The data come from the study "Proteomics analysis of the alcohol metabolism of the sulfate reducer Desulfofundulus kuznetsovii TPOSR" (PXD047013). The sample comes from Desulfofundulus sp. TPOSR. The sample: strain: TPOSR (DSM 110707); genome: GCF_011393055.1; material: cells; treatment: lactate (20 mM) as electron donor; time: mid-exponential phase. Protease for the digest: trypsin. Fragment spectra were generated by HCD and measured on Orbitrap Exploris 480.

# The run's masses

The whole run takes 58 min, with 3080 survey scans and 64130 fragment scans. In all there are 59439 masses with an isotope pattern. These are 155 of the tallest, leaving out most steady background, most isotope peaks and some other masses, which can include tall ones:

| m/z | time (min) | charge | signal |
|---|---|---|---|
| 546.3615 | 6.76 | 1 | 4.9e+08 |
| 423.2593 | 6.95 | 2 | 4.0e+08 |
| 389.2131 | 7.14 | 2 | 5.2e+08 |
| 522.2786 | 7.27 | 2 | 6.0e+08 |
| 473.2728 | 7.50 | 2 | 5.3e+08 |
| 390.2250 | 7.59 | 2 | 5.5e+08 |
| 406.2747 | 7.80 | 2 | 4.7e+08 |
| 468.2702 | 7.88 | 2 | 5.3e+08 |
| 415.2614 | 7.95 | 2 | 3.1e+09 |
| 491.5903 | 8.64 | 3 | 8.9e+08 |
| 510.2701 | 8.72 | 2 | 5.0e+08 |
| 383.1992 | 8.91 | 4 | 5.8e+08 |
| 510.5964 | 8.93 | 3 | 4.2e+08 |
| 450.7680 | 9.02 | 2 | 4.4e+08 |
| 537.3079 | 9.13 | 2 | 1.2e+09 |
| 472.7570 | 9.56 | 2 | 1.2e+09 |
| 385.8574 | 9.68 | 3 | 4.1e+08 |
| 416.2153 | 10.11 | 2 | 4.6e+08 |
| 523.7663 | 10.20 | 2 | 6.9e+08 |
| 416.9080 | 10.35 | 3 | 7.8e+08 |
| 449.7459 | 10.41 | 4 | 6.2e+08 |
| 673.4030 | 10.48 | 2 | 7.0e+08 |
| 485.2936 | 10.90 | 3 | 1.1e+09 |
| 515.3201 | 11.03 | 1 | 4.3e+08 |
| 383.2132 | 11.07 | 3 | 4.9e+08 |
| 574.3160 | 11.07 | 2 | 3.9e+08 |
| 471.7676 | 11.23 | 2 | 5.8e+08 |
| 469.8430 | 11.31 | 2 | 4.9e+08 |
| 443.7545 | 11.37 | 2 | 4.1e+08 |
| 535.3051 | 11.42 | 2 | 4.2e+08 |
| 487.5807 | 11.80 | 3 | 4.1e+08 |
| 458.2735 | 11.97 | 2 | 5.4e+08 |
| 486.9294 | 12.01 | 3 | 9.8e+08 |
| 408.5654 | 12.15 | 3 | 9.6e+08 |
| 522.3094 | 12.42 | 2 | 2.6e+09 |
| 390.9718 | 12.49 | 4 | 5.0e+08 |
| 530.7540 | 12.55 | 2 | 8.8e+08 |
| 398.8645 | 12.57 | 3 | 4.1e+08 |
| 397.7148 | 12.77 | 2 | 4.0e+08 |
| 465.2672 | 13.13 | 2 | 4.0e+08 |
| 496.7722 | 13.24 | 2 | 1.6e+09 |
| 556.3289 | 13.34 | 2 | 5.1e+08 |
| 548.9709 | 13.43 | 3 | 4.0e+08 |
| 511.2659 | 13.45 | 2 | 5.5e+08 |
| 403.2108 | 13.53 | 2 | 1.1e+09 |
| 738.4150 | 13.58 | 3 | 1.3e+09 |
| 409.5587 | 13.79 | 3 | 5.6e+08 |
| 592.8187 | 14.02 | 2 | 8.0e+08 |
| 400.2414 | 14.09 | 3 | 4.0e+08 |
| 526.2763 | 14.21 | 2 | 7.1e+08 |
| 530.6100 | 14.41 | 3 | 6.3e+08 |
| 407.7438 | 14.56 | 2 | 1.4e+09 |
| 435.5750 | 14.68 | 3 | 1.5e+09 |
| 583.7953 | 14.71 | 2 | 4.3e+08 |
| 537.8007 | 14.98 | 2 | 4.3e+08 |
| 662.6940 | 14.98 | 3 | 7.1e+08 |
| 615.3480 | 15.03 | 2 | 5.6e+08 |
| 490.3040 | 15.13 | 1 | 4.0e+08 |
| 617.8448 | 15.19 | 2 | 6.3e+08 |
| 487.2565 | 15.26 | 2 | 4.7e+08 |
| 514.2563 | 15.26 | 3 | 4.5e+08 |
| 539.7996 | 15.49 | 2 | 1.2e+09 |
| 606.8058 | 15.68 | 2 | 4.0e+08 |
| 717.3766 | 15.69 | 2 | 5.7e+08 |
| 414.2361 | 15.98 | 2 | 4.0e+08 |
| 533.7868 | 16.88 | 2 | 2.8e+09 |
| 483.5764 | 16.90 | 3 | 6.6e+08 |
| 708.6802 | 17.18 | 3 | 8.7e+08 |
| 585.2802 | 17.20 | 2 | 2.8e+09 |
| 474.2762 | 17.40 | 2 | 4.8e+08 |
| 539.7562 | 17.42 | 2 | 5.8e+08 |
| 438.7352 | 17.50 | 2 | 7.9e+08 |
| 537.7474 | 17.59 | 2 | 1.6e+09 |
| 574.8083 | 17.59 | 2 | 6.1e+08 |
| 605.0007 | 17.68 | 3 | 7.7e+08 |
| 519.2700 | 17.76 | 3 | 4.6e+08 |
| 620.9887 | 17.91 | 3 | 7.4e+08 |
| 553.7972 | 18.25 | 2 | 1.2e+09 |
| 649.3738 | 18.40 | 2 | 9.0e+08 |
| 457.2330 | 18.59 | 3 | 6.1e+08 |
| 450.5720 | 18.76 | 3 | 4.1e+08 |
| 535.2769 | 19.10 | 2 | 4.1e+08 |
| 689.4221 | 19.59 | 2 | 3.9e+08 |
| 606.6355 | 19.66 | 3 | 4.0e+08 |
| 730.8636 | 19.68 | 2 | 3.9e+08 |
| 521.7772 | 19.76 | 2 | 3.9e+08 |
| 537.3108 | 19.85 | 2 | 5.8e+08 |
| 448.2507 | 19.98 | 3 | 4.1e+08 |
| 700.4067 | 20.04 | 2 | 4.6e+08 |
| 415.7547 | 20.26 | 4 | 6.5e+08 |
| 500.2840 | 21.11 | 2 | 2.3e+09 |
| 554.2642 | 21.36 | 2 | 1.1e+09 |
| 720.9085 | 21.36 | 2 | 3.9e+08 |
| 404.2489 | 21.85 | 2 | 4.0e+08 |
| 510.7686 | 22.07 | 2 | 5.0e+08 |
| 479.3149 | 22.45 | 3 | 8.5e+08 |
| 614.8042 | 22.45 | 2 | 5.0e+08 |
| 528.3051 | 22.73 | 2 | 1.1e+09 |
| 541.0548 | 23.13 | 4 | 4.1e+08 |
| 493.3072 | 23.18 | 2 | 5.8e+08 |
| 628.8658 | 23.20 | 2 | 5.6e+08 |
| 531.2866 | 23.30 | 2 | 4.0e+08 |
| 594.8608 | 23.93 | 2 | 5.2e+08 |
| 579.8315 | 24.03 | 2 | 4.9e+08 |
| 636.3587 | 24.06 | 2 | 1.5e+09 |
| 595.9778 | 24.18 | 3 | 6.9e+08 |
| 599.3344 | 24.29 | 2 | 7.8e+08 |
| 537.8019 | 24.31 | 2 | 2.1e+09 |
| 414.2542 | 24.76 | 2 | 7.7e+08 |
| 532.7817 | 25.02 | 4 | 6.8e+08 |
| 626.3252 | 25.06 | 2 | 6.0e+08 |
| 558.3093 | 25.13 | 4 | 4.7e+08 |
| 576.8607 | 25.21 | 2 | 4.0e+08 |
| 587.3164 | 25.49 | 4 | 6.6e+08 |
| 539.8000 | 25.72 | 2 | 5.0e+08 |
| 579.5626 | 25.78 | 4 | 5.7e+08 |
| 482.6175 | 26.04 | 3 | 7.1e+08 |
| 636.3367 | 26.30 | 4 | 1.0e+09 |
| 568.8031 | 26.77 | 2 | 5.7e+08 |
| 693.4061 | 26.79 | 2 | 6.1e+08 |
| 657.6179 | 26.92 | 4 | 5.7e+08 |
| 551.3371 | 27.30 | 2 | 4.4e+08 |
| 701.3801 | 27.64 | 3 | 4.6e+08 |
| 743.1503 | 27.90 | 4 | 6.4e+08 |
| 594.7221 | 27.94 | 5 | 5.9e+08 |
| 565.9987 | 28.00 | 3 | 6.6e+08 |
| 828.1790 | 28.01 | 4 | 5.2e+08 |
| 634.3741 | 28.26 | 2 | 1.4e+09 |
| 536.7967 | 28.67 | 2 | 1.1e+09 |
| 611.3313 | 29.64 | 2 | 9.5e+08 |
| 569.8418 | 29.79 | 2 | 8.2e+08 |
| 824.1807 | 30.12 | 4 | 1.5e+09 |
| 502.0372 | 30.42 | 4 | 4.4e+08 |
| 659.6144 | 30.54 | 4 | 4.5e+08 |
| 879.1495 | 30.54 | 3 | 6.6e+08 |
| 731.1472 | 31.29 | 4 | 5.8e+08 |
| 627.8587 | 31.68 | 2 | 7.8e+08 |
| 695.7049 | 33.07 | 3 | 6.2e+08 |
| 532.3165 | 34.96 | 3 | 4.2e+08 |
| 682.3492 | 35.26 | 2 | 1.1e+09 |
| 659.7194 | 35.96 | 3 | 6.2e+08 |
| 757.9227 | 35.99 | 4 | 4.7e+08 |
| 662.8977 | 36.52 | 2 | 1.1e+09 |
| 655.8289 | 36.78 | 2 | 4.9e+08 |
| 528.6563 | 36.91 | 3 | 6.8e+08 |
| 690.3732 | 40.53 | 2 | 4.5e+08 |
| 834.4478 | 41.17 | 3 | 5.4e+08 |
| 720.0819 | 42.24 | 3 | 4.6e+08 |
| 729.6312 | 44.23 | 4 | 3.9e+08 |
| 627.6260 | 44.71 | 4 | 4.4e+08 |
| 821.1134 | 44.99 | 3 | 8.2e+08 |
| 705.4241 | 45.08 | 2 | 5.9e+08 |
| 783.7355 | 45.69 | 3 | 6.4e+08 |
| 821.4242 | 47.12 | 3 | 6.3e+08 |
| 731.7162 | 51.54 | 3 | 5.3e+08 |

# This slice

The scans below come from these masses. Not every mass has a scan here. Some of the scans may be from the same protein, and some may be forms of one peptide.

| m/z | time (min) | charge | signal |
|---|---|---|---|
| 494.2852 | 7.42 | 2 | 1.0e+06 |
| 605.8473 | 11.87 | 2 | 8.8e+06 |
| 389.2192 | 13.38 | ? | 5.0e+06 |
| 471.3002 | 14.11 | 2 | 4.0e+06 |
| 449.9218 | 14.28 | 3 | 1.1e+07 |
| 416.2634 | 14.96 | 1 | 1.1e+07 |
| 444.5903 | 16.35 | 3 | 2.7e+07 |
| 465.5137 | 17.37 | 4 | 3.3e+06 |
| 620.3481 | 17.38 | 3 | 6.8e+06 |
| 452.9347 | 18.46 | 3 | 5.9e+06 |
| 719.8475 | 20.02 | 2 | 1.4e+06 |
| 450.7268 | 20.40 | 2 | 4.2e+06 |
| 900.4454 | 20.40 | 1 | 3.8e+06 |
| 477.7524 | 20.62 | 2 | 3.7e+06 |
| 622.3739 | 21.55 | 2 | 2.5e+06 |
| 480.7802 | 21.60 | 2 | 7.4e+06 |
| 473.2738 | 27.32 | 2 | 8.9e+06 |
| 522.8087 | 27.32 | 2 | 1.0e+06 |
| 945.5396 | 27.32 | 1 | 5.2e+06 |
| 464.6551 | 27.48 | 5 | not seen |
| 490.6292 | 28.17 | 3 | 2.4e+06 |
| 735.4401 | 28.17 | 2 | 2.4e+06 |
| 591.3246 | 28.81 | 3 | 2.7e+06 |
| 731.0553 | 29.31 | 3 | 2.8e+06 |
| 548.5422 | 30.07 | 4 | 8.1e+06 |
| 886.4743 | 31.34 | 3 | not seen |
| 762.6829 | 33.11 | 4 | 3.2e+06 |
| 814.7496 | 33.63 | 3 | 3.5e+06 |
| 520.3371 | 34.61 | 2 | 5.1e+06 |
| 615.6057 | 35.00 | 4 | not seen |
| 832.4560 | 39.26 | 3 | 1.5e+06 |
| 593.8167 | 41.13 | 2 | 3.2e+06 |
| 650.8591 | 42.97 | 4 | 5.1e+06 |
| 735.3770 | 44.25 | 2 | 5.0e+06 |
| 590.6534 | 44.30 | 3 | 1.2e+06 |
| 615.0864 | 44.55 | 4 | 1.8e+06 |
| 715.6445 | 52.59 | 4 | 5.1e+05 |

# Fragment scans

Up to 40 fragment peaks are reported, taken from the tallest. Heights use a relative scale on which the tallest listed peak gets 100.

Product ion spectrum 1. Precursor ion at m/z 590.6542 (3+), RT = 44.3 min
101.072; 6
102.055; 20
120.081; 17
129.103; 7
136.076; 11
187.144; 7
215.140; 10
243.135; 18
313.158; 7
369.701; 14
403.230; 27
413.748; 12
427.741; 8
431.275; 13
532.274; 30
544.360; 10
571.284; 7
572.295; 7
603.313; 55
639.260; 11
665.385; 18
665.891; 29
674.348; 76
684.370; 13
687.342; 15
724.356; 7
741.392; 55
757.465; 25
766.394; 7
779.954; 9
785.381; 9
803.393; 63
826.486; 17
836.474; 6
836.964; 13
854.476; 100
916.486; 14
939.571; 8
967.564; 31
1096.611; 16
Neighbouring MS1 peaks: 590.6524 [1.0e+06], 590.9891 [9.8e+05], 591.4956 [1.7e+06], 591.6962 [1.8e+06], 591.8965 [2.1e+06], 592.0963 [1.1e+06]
Assigned peaks: 403.23 -> y3, 916.49 -> y8, 741.39 -> b6, 854.48 -> b7, 724.36 -> b6-17, 836.47 -> b7-18, 102.06 -> a1, 826.49 -> a7, 101.07 -> imm Q
Proposed peptide: EWLQALLEAELADIR [0.60]; anything else [0.40]

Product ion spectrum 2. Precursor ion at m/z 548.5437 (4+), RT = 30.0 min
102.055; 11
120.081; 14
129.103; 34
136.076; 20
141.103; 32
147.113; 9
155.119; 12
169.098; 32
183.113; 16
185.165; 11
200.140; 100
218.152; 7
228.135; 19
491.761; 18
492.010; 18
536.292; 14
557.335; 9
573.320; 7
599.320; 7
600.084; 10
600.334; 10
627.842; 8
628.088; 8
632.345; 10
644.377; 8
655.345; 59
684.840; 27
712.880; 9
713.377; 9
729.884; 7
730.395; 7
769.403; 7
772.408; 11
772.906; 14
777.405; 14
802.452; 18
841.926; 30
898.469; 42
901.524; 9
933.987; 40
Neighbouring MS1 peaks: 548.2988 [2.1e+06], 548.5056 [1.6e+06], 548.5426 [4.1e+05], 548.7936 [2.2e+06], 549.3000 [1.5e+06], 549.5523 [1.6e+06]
Assigned peaks: 147.11 -> y1, 218.15 -> y2, 557.34 -> y5, 712.88 -> y12^2+, 777.41 -> y13^2+, 841.93 -> y14^2+, 898.47 -> y15^2+, 599.32 -> y15^3+, 933.99 -> y16^2+, 655.35 -> y17^3+, 491.76 -> y17^4+, 228.14 -> b2, 129.10 -> y1-18, 901.52 -> y8-18, 200.14 -> a2, 141.10 -> internal-PA-28, 169.10 -> internal-PA, 102.06 -> imm E, 120.08 -> imm F, 136.08 -> imm Y, 492.01 -> y17^4+ M+1, 713.38 -> y12^2+ M+1
Proposed peptide: NLPALEEGERYFKSPEIAK [0.99]

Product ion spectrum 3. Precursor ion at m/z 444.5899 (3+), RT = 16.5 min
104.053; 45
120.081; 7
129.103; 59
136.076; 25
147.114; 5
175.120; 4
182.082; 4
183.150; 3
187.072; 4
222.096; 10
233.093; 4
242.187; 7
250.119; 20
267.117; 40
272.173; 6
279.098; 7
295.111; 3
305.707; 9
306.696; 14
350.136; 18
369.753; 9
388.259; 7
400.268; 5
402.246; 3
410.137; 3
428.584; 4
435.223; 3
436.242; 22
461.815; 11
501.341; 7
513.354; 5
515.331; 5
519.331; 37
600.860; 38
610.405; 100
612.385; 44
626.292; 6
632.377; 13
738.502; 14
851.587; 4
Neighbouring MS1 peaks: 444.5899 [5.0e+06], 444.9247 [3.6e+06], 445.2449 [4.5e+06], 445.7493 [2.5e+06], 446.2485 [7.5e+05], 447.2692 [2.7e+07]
Assigned peaks: 175.12 -> y1, 272.17 -> y2, 400.27 -> y3, 513.35 -> y4, 610.41 -> y5, 305.71 -> y5^2+, 738.50 -> y6, 369.75 -> y6^2+, 851.59 -> y7, 461.82 -> y8^2+, 519.33 -> y9^2+, 600.86 -> y10^2+, 295.11 -> b2, 410.14 -> b3, 267.12 -> a2, 187.07 -> internal-DA, 242.19 -> internal-LK, 279.10 -> internal-YD, 350.14 -> internal-YDA, 104.05 -> imm M, 136.08 -> imm Y
Proposed peptide: MYDALKPIKPR [0.99]

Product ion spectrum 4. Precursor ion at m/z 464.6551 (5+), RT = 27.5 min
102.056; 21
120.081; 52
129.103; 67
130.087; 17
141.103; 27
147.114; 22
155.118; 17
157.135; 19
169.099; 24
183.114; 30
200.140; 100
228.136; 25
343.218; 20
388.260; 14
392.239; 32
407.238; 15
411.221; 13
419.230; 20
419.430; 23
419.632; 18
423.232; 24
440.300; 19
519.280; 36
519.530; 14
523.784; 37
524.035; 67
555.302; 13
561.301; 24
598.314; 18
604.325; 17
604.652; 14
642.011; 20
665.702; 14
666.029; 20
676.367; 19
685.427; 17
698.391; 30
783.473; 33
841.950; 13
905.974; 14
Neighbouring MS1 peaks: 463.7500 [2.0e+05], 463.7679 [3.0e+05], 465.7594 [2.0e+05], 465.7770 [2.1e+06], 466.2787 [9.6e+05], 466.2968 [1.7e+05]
Compared with scan 2, this peptide measures about 128.09 Da heavier. Recurring here: scan 2's b2 and y1. Shifted by that mass, divided by the ion's charge: scan 2's y5 to 685.43 (y6 here), y14^2+ to 905.97 (y15^2+ here), y15^3+ to 642.01 (y16^3+ here).
Assigned peaks: 147.11 -> y1, 685.43 -> y6, 343.22 -> y6^2+, 561.30 -> y14^3+, 905.97 -> y15^2+, 604.33 -> y15^3+, 642.01 -> y16^3+, 665.70 -> y17^3+, 419.23 -> y18^5+, 228.14 -> b2, 129.10 -> y1-18, 130.09 -> y1-17, 200.14 -> a2, 102.06 -> imm E, 120.08 -> imm F, 419.43 -> y18^5+ M+1, 419.63 -> y18^5+ M+2
Proposed peptide: NLPALEEGERYFKSPEIAKK [0.90]

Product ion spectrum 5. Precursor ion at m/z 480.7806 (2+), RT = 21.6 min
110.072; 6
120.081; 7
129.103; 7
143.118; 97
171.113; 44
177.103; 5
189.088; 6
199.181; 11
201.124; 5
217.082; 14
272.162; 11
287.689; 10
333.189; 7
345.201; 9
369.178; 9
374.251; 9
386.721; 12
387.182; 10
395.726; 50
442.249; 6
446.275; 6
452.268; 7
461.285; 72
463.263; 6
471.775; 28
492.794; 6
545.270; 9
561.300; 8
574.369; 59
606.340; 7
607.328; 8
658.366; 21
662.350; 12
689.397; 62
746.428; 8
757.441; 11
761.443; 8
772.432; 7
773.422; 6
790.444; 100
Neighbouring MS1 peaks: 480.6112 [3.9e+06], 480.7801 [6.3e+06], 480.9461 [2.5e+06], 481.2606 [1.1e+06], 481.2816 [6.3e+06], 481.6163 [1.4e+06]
Assigned peaks: 374.25 -> y3, 461.29 -> y4, 574.37 -> y5, 287.69 -> y5^2+, 689.40 -> y6, 345.20 -> y6^2+, 790.44 -> y7, 395.73 -> y7^2+, 452.27 -> y8^2+, 171.11 -> b2, 272.16 -> b3, 129.10 -> y1-18, 772.43 -> y7-18, 773.42 -> y7-17, 386.72 -> y7-18^2+, 369.18 -> b4-18, 143.12 -> a2, 471.78 -> prec-18^2+, 189.09 -> internal-TD-28, 201.12 -> internal-IS, 217.08 -> internal-TD
Proposed peptide: GLTDISARK [0.99]

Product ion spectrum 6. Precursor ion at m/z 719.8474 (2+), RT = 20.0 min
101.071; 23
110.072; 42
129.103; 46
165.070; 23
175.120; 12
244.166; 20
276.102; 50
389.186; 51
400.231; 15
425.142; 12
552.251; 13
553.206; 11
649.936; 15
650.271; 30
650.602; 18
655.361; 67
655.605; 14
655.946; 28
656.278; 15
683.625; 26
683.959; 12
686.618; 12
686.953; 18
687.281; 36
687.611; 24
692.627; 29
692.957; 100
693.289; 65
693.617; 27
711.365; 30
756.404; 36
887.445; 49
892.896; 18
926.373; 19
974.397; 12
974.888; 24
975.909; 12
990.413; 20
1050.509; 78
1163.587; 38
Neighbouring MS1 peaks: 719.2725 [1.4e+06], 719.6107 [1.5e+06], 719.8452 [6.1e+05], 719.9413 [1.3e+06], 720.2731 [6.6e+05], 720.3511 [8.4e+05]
Assigned peaks: 175.12 -> y1, 400.23 -> y3, 655.36 -> y6, 756.40 -> y7, 887.45 -> y8, 1050.51 -> y9, 1163.59 -> y10, 276.10 -> b2, 389.19 -> b3, 552.25 -> b4, 101.07 -> imm Q
Proposed peptide: M[Oxidation]QLYMTPGTPQR [0.99]

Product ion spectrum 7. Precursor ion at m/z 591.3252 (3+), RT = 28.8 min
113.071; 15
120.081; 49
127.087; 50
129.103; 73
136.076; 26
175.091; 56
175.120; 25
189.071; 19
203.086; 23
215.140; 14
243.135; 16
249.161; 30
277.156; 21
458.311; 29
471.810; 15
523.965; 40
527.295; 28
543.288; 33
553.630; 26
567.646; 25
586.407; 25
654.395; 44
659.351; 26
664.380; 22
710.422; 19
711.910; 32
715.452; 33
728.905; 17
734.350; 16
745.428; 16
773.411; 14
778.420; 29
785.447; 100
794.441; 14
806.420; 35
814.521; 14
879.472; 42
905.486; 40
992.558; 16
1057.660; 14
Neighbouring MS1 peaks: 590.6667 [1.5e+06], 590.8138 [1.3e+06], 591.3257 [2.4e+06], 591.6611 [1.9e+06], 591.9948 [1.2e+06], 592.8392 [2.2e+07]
Assigned peaks: 458.31 -> y4, 586.41 -> y5, 715.45 -> y6, 814.52 -> y7, 471.81 -> y8^2+, 654.40 -> y11^2+, 711.91 -> y12^2+, 785.45 -> y13^2+, 523.97 -> y13^3+, 567.65 -> y14^3+, 203.09 -> b2, 175.09 -> a2, 120.08 -> imm F
Proposed peptide: AMFDHLDKVEKGLRI [0.99]

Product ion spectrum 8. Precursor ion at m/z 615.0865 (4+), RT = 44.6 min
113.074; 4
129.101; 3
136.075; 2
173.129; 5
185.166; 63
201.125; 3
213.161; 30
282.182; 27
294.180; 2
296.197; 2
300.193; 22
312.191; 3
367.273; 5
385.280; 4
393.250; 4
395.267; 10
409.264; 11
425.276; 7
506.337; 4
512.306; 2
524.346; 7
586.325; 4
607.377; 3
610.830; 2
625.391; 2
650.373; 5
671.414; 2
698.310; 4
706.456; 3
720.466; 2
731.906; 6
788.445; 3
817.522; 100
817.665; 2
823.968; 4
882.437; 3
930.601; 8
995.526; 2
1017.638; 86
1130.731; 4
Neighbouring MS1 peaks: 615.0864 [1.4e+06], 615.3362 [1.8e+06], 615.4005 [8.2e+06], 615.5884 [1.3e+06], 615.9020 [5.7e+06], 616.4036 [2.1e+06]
Assigned peaks: 586.33 -> y10^2+, 650.37 -> y11^2+, 731.91 -> y12^2+, 788.45 -> y13^2+, 823.97 -> y14^2+, 698.31 -> b6, 882.44 -> b8, 995.53 -> b9, 610.83 -> prec-17^4+, 136.08 -> imm Y
Proposed peptide: ERPEDAIALYKELVEEAIGRR [0.90]
Likely interfering peptide: VISIPTLIVFK [z=2] - 213.16 -> b2, 294.18 -> y2, 300.19 -> b3, 393.25 -> y3, 506.34 -> y4, 720.47 -> y6, 817.52 -> y7, 930.60 -> y8, 1017.64 -> y9

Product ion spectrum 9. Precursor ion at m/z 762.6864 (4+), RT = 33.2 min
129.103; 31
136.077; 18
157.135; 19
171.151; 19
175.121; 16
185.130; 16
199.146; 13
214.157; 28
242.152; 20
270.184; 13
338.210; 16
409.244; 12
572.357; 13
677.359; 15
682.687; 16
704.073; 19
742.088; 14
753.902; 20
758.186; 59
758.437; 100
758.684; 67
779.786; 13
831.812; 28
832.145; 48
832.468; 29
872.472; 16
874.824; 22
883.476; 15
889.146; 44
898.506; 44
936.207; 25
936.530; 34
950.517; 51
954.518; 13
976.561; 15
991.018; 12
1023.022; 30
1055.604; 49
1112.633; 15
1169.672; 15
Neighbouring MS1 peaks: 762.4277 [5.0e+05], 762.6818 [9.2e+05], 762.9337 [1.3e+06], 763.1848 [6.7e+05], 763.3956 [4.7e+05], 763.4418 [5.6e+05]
Assigned peaks: 175.12 -> y1, 572.36 -> y5, 1055.60 -> y19^2+, 704.07 -> y19^3+, 1112.63 -> y20^2+, 742.09 -> y20^3+, 779.79 -> y21^3+, 831.81 -> y23^3+, 874.82 -> y24^3+, 898.51 -> y25^3+, 936.21 -> y26^3+, 242.15 -> b2, 338.21 -> b3-17, 409.24 -> b4-17, 214.16 -> a2, 758.19 -> prec-18^4+, 758.44 -> prec-17^4+, 157.14 -> internal-IA-28, 185.13 -> internal-IA, 270.18 -> internal-GVL, 758.68 -> prec-17^4+ M+1, 832.15 -> y23^3+ M+1
Proposed peptide: QLIAEGVLNPGDKLISEKELAEKLQVGR [0.90]

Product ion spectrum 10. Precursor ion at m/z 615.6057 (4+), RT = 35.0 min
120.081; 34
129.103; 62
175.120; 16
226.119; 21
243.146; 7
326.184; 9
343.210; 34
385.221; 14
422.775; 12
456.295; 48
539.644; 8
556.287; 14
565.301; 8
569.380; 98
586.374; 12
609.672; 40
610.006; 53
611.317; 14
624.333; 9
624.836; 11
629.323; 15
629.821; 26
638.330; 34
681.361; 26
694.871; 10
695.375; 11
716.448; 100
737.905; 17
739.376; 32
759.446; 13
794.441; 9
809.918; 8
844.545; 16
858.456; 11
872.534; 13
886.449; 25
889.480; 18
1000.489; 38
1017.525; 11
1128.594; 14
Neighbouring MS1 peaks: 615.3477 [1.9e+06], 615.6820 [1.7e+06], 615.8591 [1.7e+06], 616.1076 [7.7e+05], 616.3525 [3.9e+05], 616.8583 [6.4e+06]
Assigned peaks: 889.48 -> y8, 681.36 -> y12^2+, 737.91 -> y13^2+, 794.44 -> y14^2+, 759.45 -> b7, 872.53 -> b8, 129.10 -> y1-18, 565.30 -> y10-17^2+, 120.08 -> imm F
Proposed peptide: LKYSPVAILLTNEKPEGALQFK [0.60]; anything else [0.40]

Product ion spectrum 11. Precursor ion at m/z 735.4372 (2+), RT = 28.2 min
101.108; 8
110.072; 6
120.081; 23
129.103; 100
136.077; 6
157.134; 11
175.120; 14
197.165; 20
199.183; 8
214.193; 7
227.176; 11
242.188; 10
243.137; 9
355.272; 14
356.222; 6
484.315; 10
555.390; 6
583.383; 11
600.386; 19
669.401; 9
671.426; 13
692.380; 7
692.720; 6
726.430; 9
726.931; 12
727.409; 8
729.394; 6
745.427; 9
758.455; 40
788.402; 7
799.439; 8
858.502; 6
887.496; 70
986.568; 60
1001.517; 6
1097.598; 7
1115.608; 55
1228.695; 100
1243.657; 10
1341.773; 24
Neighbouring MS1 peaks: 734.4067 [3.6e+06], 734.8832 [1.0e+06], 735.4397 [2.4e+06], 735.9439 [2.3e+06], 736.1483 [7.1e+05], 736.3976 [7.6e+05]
Assigned peaks: 175.12 -> y1, 600.39 -> y6, 671.43 -> y7, 758.46 -> y8, 887.50 -> y9, 986.57 -> y10, 1115.61 -> y11, 1228.70 -> y12, 1341.77 -> y13, 242.19 -> b2, 355.27 -> b3, 484.32 -> b4, 583.38 -> b5, 1097.60 -> y11-18, 101.11 -> a1, 214.19 -> a2, 555.39 -> a5, 726.43 -> prec-18^2+, 726.93 -> prec-17^2+, 199.18 -> internal-IL-28, 227.18 -> internal-IL, 243.14 -> internal-LE, 356.22 -> internal-ILE
Proposed peptide: KILEVESAGLAALR [0.90]

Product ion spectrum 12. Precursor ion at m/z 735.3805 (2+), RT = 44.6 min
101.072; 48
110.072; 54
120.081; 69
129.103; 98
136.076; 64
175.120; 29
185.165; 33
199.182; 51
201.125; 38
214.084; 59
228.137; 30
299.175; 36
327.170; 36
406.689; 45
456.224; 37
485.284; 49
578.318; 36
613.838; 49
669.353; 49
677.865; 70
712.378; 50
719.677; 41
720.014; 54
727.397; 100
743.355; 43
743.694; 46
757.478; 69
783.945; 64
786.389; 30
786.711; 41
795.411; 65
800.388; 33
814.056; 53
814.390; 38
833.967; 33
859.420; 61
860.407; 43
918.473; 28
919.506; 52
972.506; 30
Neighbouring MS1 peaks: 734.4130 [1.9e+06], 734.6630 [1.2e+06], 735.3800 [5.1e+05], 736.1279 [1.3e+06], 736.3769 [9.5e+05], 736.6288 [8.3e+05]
Assigned peaks: no ion series assigned
Proposed peptide: unidentified

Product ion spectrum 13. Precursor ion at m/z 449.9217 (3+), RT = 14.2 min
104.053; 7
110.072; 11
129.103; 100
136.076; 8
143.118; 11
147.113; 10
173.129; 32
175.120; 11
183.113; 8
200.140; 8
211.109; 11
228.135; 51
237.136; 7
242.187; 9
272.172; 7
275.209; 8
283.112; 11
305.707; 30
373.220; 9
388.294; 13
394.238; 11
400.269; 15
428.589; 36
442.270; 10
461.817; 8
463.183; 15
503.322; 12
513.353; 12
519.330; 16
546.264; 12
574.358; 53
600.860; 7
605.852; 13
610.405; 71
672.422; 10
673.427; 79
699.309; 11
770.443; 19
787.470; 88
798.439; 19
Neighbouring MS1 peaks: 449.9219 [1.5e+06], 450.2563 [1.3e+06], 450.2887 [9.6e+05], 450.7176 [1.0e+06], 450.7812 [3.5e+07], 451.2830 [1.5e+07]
Compared with scan 3, the neutral mass is about 16.00 Da heavier. The peaks in common include scan 3's y2, y3, y4, y5, y5^2+, y8^2+, y9^2+ and y10^2+.
Assigned peaks: 175.12 -> y1, 272.17 -> y2, 400.27 -> y3, 513.35 -> y4, 610.41 -> y5, 305.71 -> y5^2+, 461.82 -> y8^2+, 519.33 -> y9^2+, 600.86 -> y10^2+, 283.11 -> a2, 428.59 -> prec-64^3+, 104.05 -> imm M, 136.08 -> imm Y
Proposed peptide: M[Oxidation]YDALKPIKPR [0.99]

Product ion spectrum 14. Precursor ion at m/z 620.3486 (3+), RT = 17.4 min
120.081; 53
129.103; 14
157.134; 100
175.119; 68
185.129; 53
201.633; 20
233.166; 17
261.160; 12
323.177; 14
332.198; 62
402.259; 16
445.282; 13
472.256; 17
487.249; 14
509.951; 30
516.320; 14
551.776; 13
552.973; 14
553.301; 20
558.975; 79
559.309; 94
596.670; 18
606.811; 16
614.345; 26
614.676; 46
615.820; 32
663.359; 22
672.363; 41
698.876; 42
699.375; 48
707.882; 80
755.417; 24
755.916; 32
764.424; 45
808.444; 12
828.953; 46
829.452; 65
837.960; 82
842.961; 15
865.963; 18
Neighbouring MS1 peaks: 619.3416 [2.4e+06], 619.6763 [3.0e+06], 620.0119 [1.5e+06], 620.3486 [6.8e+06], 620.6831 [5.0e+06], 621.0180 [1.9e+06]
Assigned peaks: 175.12 -> y1, 402.26 -> y3, 201.63 -> y3^2+, 323.18 -> y5^2+, 487.25 -> y8^2+, 551.78 -> y9^2+, 615.82 -> y10^2+, 672.36 -> y11^2+, 707.88 -> y12^2+, 764.42 -> y13^2+, 509.95 -> y13^3+, 837.96 -> y14^2+, 558.98 -> y14^3+, 596.67 -> y15^3+, 185.13 -> b2, 332.20 -> b3, 445.28 -> b4, 516.32 -> b5, 842.96 -> b15^2+, 606.81 -> y10-18^2+, 698.88 -> y12-18^2+, 699.38 -> y12-17^2+, 755.42 -> y13-18^2+, 828.95 -> y14-18^2+, 829.45 -> y14-17^2+, 157.13 -> a2, 614.35 -> prec-18^3+, 614.68 -> prec-17^3+, 233.17 -> internal-IF-28, 261.16 -> internal-IF, 120.08 -> imm F, 559.31 -> y14^3+ M+1, 755.92 -> y13-18^2+ M+1
Proposed peptide: AIFLAIKEGRDQDARR [0.99]

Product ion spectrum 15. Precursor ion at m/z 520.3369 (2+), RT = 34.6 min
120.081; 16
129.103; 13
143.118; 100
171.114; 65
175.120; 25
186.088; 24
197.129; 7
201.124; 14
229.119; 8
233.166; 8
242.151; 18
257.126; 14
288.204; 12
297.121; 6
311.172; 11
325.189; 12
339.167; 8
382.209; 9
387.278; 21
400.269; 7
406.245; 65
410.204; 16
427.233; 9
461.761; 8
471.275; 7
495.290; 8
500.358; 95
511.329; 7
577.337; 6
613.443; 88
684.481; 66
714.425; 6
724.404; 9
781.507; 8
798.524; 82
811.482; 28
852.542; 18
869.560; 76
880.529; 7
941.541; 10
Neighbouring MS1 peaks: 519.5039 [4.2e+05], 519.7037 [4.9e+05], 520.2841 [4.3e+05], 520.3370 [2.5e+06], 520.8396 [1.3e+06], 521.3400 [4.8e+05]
Assigned peaks: 175.12 -> y1, 288.20 -> y2, 387.28 -> y3, 500.36 -> y4, 613.44 -> y5, 684.48 -> y6, 798.52 -> y7, 869.56 -> y8, 171.11 -> b2, 242.15 -> b3, 427.23 -> b5, 852.54 -> y8-17, 339.17 -> b4-17, 410.20 -> b5-17, 143.12 -> a2, 511.33 -> prec-18^2+, 186.09 -> internal-AN, 257.13 -> internal-ANA
Proposed peptide: GLANAILVLR [0.99]

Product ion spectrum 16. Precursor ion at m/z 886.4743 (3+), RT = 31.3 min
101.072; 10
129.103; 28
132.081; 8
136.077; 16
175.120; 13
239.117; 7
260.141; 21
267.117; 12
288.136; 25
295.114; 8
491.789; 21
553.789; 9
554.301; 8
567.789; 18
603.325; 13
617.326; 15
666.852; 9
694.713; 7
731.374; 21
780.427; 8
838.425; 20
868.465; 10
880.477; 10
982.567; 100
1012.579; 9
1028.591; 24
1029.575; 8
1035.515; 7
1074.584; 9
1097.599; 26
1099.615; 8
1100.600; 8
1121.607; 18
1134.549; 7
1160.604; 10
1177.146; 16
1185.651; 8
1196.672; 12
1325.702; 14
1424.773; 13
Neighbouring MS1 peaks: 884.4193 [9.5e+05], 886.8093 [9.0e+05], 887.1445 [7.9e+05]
Assigned peaks: 175.12 -> y1, 982.57 -> y9, 491.79 -> y9^2+, 1097.60 -> y10, 1196.67 -> y11, 1325.70 -> y12, 1424.77 -> y13, 1028.59 -> y19^2+, 1121.61 -> y21^2+, 1185.65 -> y22^2+, 288.14 -> b2, 1134.55 -> b10, 567.79 -> b10^2+, 617.33 -> b11^2+, 666.85 -> b12^2+, 731.37 -> b13^2+, 838.43 -> b15^2+, 1177.15 -> y22-17^2+, 260.14 -> a2, 880.48 -> prec-18^3+, 101.07 -> imm Q
Proposed peptide: TWQGEPLKGHVVEVDPGQALLEVR [0.90]

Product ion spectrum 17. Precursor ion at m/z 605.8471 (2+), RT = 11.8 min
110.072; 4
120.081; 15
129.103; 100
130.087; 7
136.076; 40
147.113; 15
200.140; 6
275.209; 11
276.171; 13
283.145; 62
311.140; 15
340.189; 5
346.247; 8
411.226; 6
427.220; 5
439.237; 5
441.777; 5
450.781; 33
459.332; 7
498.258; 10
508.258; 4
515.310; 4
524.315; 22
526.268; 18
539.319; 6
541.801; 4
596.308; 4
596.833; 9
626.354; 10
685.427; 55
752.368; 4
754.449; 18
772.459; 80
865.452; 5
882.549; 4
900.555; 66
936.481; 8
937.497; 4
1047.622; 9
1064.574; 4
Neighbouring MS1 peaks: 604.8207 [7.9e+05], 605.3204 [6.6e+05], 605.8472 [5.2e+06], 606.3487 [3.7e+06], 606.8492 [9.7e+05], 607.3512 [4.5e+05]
Assigned peaks: 147.11 -> y1, 275.21 -> y2, 346.25 -> y3, 459.33 -> y4, 685.43 -> y6, 772.46 -> y7, 900.56 -> y8, 450.78 -> y8^2+, 1047.62 -> y9, 524.32 -> y9^2+, 311.14 -> b2, 439.24 -> b3, 526.27 -> b4, 752.37 -> b6, 865.45 -> b7, 936.48 -> b8, 1064.57 -> b9, 129.10 -> y1-18, 130.09 -> y1-17, 754.45 -> y7-18, 882.55 -> y8-18, 441.78 -> y8-18^2+, 515.31 -> y9-18^2+, 508.26 -> b4-18, 283.15 -> a2, 200.14 -> internal-AK, 276.17 -> internal-FK, 340.19 -> internal-PEI, 411.23 -> internal-PEIA, 427.22 -> internal-SPEI, 539.32 -> internal-PEIAK, 120.08 -> imm F, 136.08 -> imm Y
Proposed peptide: YFKSPEIAKK [0.99]

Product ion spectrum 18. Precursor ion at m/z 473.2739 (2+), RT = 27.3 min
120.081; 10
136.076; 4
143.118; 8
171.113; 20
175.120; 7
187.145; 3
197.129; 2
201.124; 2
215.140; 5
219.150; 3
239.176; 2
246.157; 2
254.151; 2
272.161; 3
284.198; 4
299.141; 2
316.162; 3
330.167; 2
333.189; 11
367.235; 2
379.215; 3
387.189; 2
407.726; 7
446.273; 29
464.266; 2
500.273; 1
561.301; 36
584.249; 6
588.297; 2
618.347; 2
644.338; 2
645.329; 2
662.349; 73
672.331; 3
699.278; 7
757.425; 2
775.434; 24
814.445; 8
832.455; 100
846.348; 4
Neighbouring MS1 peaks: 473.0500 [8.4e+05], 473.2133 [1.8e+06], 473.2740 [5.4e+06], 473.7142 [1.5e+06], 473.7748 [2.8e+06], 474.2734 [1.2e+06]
Assigned peaks: 175.12 -> y1, 246.16 -> y2, 333.19 -> y3, 446.27 -> y4, 561.30 -> y5, 662.35 -> y6, 775.43 -> y7, 832.46 -> y8, 171.11 -> b2, 284.20 -> b3, 500.27 -> b5, 316.16 -> y3-17, 644.34 -> y6-18, 757.43 -> y7-18, 379.22 -> y7-18^2+, 814.45 -> y8-18, 407.73 -> y8-18^2+, 367.24 -> b4-18, 143.12 -> a2, 464.27 -> prec-18^2+, 187.15 -> internal-LT-28, 197.13 -> internal-LT-18, 201.12 -> internal-IS, 215.14 -> internal-LT, 254.15 -> internal-GLT-18, 272.16 -> internal-GLT, 330.17 -> internal-LTD, 387.19 -> internal-GLTD
Proposed peptide: IGLTDISAR [0.99]

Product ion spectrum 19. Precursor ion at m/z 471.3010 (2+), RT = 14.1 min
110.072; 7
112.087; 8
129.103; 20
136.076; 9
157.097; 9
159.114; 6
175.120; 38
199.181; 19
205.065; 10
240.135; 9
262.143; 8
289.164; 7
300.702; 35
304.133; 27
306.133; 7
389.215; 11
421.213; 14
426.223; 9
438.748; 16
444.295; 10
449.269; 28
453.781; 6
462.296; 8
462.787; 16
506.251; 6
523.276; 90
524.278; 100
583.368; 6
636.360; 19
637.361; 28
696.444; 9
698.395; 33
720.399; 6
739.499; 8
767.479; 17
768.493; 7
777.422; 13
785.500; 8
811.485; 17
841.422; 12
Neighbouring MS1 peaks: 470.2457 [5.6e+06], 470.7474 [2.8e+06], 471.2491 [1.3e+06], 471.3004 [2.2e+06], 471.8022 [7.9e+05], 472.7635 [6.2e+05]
Assigned peaks: 175.12 -> y1, 444.30 -> y4, 300.70 -> y5^2+, 696.44 -> b6, 767.48 -> b7, 583.37 -> y5-17, 698.40 -> y6-17, 811.49 -> y7-17, 199.18 -> a2, 462.30 -> prec-18^2+, 462.79 -> prec-17^2+, 112.09 -> imm R-17
Proposed peptide: LLDRVVAR [0.99]

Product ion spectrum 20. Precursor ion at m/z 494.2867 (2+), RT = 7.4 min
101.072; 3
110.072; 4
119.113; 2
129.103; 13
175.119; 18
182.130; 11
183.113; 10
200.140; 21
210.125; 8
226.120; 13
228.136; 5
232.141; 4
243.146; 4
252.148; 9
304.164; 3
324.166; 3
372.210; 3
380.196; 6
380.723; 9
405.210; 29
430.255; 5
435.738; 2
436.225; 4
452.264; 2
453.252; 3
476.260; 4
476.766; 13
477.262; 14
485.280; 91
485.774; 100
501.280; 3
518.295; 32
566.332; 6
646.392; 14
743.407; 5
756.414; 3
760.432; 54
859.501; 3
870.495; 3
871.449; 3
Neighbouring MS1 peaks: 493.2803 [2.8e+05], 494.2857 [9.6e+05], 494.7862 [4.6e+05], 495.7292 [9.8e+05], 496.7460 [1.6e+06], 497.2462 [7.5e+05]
Assigned peaks: 175.12 -> y1, 304.16 -> y2, 405.21 -> y3, 518.30 -> y4, 646.39 -> y5, 760.43 -> y6, 380.72 -> y6^2+, 859.50 -> y7, 430.26 -> y7^2+, 228.14 -> b2, 743.41 -> y6-17, 372.21 -> y6-17^2+, 210.13 -> b2-18, 324.17 -> b3-18, 452.26 -> b4-18, 453.25 -> b4-17, 566.33 -> b5-17, 101.07 -> a1, 200.14 -> a2, 485.28 -> prec-18^2+, 485.77 -> prec-17^2+, 243.15 -> internal-NK
Proposed peptide: QVNKITER [0.99]

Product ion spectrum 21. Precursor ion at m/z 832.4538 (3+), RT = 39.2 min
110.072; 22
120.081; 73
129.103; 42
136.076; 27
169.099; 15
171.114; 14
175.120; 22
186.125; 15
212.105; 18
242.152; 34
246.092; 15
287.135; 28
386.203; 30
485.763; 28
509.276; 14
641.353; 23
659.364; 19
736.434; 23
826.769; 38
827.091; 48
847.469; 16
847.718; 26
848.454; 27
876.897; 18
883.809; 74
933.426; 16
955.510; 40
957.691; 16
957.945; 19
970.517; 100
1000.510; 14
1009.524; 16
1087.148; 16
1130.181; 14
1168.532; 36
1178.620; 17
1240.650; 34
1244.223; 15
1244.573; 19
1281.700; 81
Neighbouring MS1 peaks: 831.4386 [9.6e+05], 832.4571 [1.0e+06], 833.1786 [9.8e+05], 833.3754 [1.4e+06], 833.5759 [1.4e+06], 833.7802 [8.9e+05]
Assigned peaks: 175.12 -> y1, 659.36 -> y5, 970.52 -> y8, 485.76 -> y8^2+, 1281.70 -> y11, 641.35 -> y11^2+, 287.14 -> b3, 386.20 -> b4, 826.77 -> prec-17^3+, 110.07 -> imm H, 120.08 -> imm F
Proposed peptide: TANVVLNVAFGQPTLPVDTHVFR [0.90]

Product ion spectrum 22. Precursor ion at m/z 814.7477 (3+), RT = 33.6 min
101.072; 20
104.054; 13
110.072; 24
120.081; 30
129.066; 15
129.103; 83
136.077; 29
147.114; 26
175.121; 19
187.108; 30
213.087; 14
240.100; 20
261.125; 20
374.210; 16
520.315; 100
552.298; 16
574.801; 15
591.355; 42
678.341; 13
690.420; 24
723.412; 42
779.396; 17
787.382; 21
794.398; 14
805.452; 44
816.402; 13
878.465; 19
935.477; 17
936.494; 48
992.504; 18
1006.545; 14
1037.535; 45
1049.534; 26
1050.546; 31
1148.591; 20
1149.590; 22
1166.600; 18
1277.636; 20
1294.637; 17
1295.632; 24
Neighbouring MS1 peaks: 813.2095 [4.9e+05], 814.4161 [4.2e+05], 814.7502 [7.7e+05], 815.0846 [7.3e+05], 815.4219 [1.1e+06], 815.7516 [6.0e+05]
Assigned peaks: no ion series assigned
Proposed peptide: no confident match

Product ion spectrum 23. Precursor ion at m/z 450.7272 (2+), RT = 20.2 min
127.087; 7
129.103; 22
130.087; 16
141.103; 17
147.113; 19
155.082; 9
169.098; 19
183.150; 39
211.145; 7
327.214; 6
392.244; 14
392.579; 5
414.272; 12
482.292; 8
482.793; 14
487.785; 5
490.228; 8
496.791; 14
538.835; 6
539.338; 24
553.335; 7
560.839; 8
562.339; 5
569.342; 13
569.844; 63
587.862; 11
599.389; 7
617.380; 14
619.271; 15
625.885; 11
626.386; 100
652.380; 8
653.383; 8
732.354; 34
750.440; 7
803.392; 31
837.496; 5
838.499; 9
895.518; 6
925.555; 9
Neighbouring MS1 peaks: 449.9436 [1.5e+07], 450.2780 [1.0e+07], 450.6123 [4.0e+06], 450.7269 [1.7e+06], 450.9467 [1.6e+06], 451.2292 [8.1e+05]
Assigned peaks: 490.23 -> y4, 619.27 -> y5, 732.35 -> y6, 803.39 -> y7, 169.10 -> b2, 141.10 -> a2
Proposed peptide: PALEEGER [0.99]

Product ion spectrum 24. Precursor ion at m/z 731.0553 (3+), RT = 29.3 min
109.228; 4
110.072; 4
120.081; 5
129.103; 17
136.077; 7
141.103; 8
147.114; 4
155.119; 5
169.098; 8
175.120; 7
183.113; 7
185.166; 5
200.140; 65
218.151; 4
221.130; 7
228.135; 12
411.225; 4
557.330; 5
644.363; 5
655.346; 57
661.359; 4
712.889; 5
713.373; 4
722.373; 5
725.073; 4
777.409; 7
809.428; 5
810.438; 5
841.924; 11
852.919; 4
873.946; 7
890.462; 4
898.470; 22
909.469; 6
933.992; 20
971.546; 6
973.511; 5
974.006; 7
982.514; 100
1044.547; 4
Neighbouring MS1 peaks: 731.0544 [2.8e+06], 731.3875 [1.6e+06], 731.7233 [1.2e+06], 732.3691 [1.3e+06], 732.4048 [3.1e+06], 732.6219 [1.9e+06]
The same neutral mass as scan 2, in a different charge state. Recurring here: scan 2's y2, y5, y12^2+, y13^2+, y14^2+, y15^2+, y16^2+ and y17^3+.
Assigned peaks: 147.11 -> y1, 218.15 -> y2, 557.33 -> y5, 644.36 -> y6, 712.89 -> y12^2+, 777.41 -> y13^2+, 841.92 -> y14^2+, 898.47 -> y15^2+, 933.99 -> y16^2+, 982.51 -> y17^2+, 655.35 -> y17^3+, 228.14 -> b2, 129.10 -> y1-18, 973.51 -> y17-18^2+, 974.01 -> y17-17^2+, 200.14 -> a2, 141.10 -> internal-PA-28, 169.10 -> internal-PA, 411.23 -> internal-PALE, 120.08 -> imm F, 136.08 -> imm Y
Proposed peptide: NLPALEEGERYFKSPEIAK [0.99]

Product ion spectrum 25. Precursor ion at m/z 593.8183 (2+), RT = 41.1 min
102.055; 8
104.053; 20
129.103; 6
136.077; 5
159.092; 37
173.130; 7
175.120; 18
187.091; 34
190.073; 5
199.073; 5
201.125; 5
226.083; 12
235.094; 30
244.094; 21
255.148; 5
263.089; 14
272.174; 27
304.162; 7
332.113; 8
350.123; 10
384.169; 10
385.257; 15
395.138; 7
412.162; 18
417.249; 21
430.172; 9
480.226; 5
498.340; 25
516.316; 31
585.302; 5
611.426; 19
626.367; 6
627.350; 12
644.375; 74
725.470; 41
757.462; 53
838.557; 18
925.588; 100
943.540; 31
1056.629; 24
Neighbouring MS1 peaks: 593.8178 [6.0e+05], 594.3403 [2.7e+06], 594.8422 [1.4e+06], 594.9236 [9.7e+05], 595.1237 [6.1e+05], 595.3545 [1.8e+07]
Assigned peaks: 175.12 -> y1, 304.16 -> y2, 417.25 -> y3, 516.32 -> y4, 644.38 -> y5, 757.46 -> y6, 943.54 -> y7, 244.09 -> b2, 430.17 -> b3, 626.37 -> y5-18, 627.35 -> y5-17, 226.08 -> b2-18, 412.16 -> b3-18, 102.06 -> a1, 585.30 -> prec-17^2+, 159.09 -> imm W
Proposed peptide: ENWLQVLER [0.99]

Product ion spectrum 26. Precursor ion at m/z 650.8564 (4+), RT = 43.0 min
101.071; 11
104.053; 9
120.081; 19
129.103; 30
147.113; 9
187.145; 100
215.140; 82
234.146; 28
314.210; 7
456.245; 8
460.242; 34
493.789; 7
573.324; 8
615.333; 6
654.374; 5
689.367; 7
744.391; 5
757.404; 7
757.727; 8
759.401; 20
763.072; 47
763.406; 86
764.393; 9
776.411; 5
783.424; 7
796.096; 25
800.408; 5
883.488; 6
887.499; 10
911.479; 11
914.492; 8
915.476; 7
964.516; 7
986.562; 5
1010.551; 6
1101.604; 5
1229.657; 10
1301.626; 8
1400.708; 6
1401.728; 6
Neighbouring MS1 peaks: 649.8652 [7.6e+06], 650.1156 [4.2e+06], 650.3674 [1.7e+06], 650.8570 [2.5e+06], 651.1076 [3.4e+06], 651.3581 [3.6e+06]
Assigned peaks: no ion series assigned
Proposed peptide: no confident match

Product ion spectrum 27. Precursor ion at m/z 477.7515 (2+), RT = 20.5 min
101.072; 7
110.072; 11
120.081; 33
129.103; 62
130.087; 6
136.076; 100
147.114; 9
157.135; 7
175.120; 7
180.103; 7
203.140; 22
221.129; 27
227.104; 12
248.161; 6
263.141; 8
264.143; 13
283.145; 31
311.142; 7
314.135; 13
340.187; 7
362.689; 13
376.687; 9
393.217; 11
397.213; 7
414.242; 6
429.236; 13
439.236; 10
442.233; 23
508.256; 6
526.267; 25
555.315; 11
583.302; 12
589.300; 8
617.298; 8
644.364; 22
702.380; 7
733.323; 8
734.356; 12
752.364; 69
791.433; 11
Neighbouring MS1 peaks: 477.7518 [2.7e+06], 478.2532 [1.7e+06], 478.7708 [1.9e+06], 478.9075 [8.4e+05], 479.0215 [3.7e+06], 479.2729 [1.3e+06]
Compared with scan 17, this peptide measures about 256.19 Da lighter. Shared peaks include scan 17's b2, b3, b4 and b6. Moved by the same mass: scan 17's y4 to 203.14 (y2 here), y6 to 429.24 (y4 here), y8 to 644.36 (y6 here), y9 to 791.43 (y7 here).
Assigned peaks: 203.14 -> y2, 429.24 -> y4, 644.36 -> y6, 791.43 -> y7, 311.14 -> b2, 439.24 -> b3, 526.27 -> b4, 752.36 -> b6, 376.69 -> b6^2+, 508.26 -> b4-18, 734.36 -> b6-18, 283.15 -> a2, 227.10 -> internal-PE, 314.14 -> internal-SPE, 340.19 -> internal-PEI, 442.23 -> internal-KSPE, 120.08 -> imm F, 136.08 -> imm Y
Proposed peptide: YFKSPEIA [0.98]

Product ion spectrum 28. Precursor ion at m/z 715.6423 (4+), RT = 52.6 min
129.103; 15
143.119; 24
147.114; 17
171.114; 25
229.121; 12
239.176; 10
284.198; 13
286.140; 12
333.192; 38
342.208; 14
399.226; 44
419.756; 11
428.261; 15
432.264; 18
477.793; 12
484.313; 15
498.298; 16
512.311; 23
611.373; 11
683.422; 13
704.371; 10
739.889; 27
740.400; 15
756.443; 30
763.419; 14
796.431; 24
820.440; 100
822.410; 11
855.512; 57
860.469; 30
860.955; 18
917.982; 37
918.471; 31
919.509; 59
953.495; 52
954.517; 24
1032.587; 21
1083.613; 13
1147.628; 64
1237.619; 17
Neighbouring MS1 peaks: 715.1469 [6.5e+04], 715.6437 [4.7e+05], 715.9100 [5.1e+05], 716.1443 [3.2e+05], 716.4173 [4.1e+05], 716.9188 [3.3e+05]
Assigned peaks: 822.41 -> y6, 1237.62 -> y10, 704.37 -> y12^2+, 739.89 -> y13^2+, 796.43 -> y14^2+, 860.47 -> y16^2+, 917.98 -> y17^2+, 953.50 -> y18^2+, 683.42 -> b6, 855.51 -> b8, 428.26 -> b8^2+, 477.79 -> b9^2+, 286.14 -> internal-VAD
Proposed peptide: SLRQVVTAVADGAIAAVSAEKYLEQNR [0.90]
Likely interfering peptide: GLIDLVGM[Oxidation]ALVWK [z=2] - 147.11 -> y1, 171.11 -> b2, 284.20 -> b3, 333.19 -> y2, 399.23 -> b4, 432.26 -> y3, 512.31 -> b5, 763.42 -> y6, 820.44 -> y7, 919.51 -> y8, 1147.63 -> y10

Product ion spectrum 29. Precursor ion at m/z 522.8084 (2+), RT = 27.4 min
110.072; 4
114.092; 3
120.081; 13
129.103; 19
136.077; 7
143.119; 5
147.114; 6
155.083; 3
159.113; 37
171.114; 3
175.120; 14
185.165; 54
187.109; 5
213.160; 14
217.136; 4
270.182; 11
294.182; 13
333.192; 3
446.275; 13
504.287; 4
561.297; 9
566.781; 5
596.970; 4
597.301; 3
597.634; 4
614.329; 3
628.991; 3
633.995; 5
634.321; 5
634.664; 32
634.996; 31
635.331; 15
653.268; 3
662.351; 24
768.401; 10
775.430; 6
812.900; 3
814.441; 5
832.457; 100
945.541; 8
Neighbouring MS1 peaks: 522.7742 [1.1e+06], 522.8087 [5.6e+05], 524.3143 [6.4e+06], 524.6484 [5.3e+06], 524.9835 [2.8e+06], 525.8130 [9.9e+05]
Relative to scan 18, this peptide measures about 99.07 Da heavier. The two peak together, so the shorter may have broken off the longer in the ion source. Recurring here: scan 18's y1, y3, y4, y5, y6, y7 and y8. Moved by the same mass: that scan's b2 to 270.18 (b3 here).
Assigned peaks: 175.12 -> y1, 333.19 -> y3, 446.28 -> y4, 561.30 -> y5, 662.35 -> y6, 775.43 -> y7, 832.46 -> y8, 945.54 -> y9, 213.16 -> b2, 270.18 -> b3, 814.44 -> y8-18, 185.17 -> a2, 143.12 -> internal-IG-28, 171.11 -> internal-IG
Proposed peptide: VIGLTDISAR [0.99]

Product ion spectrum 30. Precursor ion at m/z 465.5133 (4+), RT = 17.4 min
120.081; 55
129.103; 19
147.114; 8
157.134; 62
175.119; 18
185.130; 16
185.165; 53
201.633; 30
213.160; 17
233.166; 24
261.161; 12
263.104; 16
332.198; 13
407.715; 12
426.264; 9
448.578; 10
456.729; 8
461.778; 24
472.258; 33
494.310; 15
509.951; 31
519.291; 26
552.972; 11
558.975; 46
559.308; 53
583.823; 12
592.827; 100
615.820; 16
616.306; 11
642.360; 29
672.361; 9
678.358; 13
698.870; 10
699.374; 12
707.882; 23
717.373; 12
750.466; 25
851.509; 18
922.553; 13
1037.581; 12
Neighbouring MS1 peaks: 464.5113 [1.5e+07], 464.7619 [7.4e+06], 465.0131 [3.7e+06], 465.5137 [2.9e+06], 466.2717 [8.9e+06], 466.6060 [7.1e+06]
Same neutral mass as scan 14, in a different charge state and at about the same time. The peaks in common include that scan's b3, y1, y3^2+, y10^2+, y11^2+, y12^2+, y13^3+ and y14^3+.
Assigned peaks: 175.12 -> y1, 201.63 -> y3^2+, 615.82 -> y10^2+, 672.36 -> y11^2+, 448.58 -> y11^3+, 707.88 -> y12^2+, 472.26 -> y12^3+, 509.95 -> y13^3+, 558.98 -> y14^3+, 185.13 -> b2, 332.20 -> b3, 698.87 -> y12-18^2+, 699.37 -> y12-17^2+, 157.13 -> a2, 233.17 -> internal-IF-28, 261.16 -> internal-IF, 120.08 -> imm F, 559.31 -> y14^3+ M+1
Proposed peptide: AIFLAIKEGRDQDARR [0.90]
Likely interfering peptide: IVFDATGAKPHLK [z=3] - 147.11 -> y1, 213.16 -> b2, 494.31 -> y4, 750.47 -> y7, 851.51 -> y8, 922.55 -> y9, 1037.58 -> y10

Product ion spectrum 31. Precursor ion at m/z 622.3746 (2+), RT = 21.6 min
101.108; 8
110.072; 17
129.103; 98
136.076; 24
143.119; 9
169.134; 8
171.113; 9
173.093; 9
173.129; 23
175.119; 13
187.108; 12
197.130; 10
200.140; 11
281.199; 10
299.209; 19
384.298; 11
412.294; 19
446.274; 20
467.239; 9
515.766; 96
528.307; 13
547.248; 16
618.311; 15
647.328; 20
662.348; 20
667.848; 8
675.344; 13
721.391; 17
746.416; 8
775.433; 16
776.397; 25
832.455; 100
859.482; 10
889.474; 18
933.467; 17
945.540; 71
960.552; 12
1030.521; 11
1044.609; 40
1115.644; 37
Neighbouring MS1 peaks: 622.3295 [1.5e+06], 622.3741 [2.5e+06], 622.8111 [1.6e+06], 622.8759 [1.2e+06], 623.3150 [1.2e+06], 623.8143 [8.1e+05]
Assigned peaks: 960.55 -> y9, 171.11 -> b2, 129.10 -> y1-18, 528.31 -> y10-18^2+, 143.12 -> a2, 101.11 -> imm K
Proposed peptide: AVIGLTDISARK [0.60]; KLSEALNVTLR [0.15]; anything else [0.25]
More than one peptide fits the precursor and some of the fragments.

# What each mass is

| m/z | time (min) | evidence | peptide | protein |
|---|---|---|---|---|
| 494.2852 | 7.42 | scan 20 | QVNKITER | nth |
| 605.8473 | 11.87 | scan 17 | YFKSPEIAKK | Uncharacterized conserved protein, DUF169 family (A0A1M6IIP1) |
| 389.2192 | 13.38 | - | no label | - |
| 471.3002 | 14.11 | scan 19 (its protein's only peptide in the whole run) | LLDRVVAR | mobA (rests on one peptide) |
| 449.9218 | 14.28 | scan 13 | M[Oxidation]YDALKPIKPR | Transcriptional regulator, GntR family (A0A1M6E072) |
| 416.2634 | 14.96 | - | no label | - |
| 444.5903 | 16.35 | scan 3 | MYDALKPIKPR | Transcriptional regulator, GntR family (A0A1M6E072) |
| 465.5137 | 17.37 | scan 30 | AIFLAIKEGRDQDARR | Transcriptional regulator, GntR family (A0A1M6E072) |
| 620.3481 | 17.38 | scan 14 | AIFLAIKEGRDQDARR | Transcriptional regulator, GntR family (A0A1M6E072) |
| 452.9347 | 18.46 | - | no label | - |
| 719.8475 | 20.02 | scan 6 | M[Oxidation]QLYMTPGTPQR | Transcriptional regulator, GntR family (A0A1M6E072) |
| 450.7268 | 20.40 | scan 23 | PALEEGER | Uncharacterized conserved protein, DUF169 family (A0A1M6IIP1) |
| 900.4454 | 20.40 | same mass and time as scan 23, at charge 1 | PALEEGER | Uncharacterized conserved protein, DUF169 family (A0A1M6IIP1) |
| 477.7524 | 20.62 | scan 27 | YFKSPEIA | Uncharacterized conserved protein, DUF169 family (A0A1M6IIP1) |
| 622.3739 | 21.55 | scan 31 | AVIGLTDISARK (uncertain) | Uncharacterized conserved protein, DUF169 family (A0A1M6IIP1), if the peptide is right |
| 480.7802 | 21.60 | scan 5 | GLTDISARK | Uncharacterized conserved protein, DUF169 family (A0A1M6IIP1) |
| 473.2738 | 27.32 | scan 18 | IGLTDISAR | Uncharacterized conserved protein, DUF169 family (A0A1M6IIP1) |
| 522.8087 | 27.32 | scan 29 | VIGLTDISAR | Uncharacterized conserved protein, DUF169 family (A0A1M6IIP1) |
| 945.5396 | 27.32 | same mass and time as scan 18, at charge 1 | IGLTDISAR | Uncharacterized conserved protein, DUF169 family (A0A1M6IIP1) |
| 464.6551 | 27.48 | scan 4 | NLPALEEGERYFKSPEIAKK | Uncharacterized conserved protein, DUF169 family (A0A1M6IIP1) |
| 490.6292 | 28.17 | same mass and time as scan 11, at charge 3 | KILEVESAGLAALR | Transcriptional regulator, GntR family (A0A1M6E072) |
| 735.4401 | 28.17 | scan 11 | KILEVESAGLAALR | Transcriptional regulator, GntR family (A0A1M6E072) |
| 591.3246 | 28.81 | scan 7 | AMFDHLDKVEKGLRI | Transcriptional regulator, GntR family (A0A1M6E072) |
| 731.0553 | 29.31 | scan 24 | NLPALEEGERYFKSPEIAK | Uncharacterized conserved protein, DUF169 family (A0A1M6IIP1) |
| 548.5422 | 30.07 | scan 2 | NLPALEEGERYFKSPEIAK | Uncharacterized conserved protein, DUF169 family (A0A1M6IIP1) |
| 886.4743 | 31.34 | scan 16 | TWQGEPLKGHVVEVDPGQALLEVR | Copper amine oxidase N-terminal domain-containing protein (A0A1M6I0Y8) |
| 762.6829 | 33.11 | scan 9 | QLIAEGVLNPGDKLISEKELAEKLQVGR | Transcriptional regulator, GntR family (A0A1M6E072) |
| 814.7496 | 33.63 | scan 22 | no label | - |
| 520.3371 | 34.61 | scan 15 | GLANAILVLR | Copper amine oxidase N-terminal domain-containing protein (A0A1M6I0Y8) |
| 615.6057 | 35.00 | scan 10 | LKYSPVAILLTNEKPEGALQFK (uncertain) | Uncharacterized conserved protein, DUF169 family (A0A1M6IIP1), if the peptide is right |
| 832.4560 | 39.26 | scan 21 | TANVVLNVAFGQPTLPVDTHVFR | nth |
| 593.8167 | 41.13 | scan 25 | ENWLQVLER | Uncharacterized conserved protein, DUF169 family (A0A1M6IIP1) |
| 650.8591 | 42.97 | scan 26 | no label | - |
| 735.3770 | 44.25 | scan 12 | no label | - |
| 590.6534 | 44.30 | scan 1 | EWLQALLEAELADIR (uncertain) | SWIM-type domain-containing protein (A0A6N7IP61), if the peptide is right |
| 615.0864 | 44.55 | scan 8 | ERPEDAIALYKELVEEAIGRR | SWIM-type domain-containing protein (A0A6N7IP61) |
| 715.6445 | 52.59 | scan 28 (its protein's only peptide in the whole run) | SLRQVVTAVADGAIAAVSAEKYLEQNR | Thioredoxin reductase (A0A1M6DIU9) (rests on one peptide) |

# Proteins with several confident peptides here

- Scans 2, 4, 5, 17, 18, 23, 24, 25, 27 and 29: 9 peptides of Uncharacterized conserved protein, DUF169 family (SAMN02745219_02339, A0A1M6IIP1, Desulfofundulus thermosubterraneus). These scans cover residues 104-123, 208-218 and 249-257 of its 264 residues. Scans 10 and 31 may belong here too.
- Scans 3, 6, 7, 9, 11, 13, 14 and 30: 6 peptides of Transcriptional regulator, GntR family (SAMN02745219_01077, A0A1M6E072, Desulfofundulus thermosubterraneus). These scans cover residues 1-11, 23-50, 107-120, 186-197 and 204-234 of its 234 residues.
- Scans 15 and 16: 2 peptides of Copper amine oxidase N-terminal domain-containing protein (SAMN02745219_02176, A0A1M6I0Y8, Desulfofundulus thermosubterraneus). These scans cover residues 79-102 and 393-402 of its 520 residues.
- Scans 20 and 21: 2 peptides of Endonuclease III (nth, A0A1M6K7T0, Desulfofundulus thermosubterraneus). These scans cover residues 60-67 and 135-157 of its 234 residues.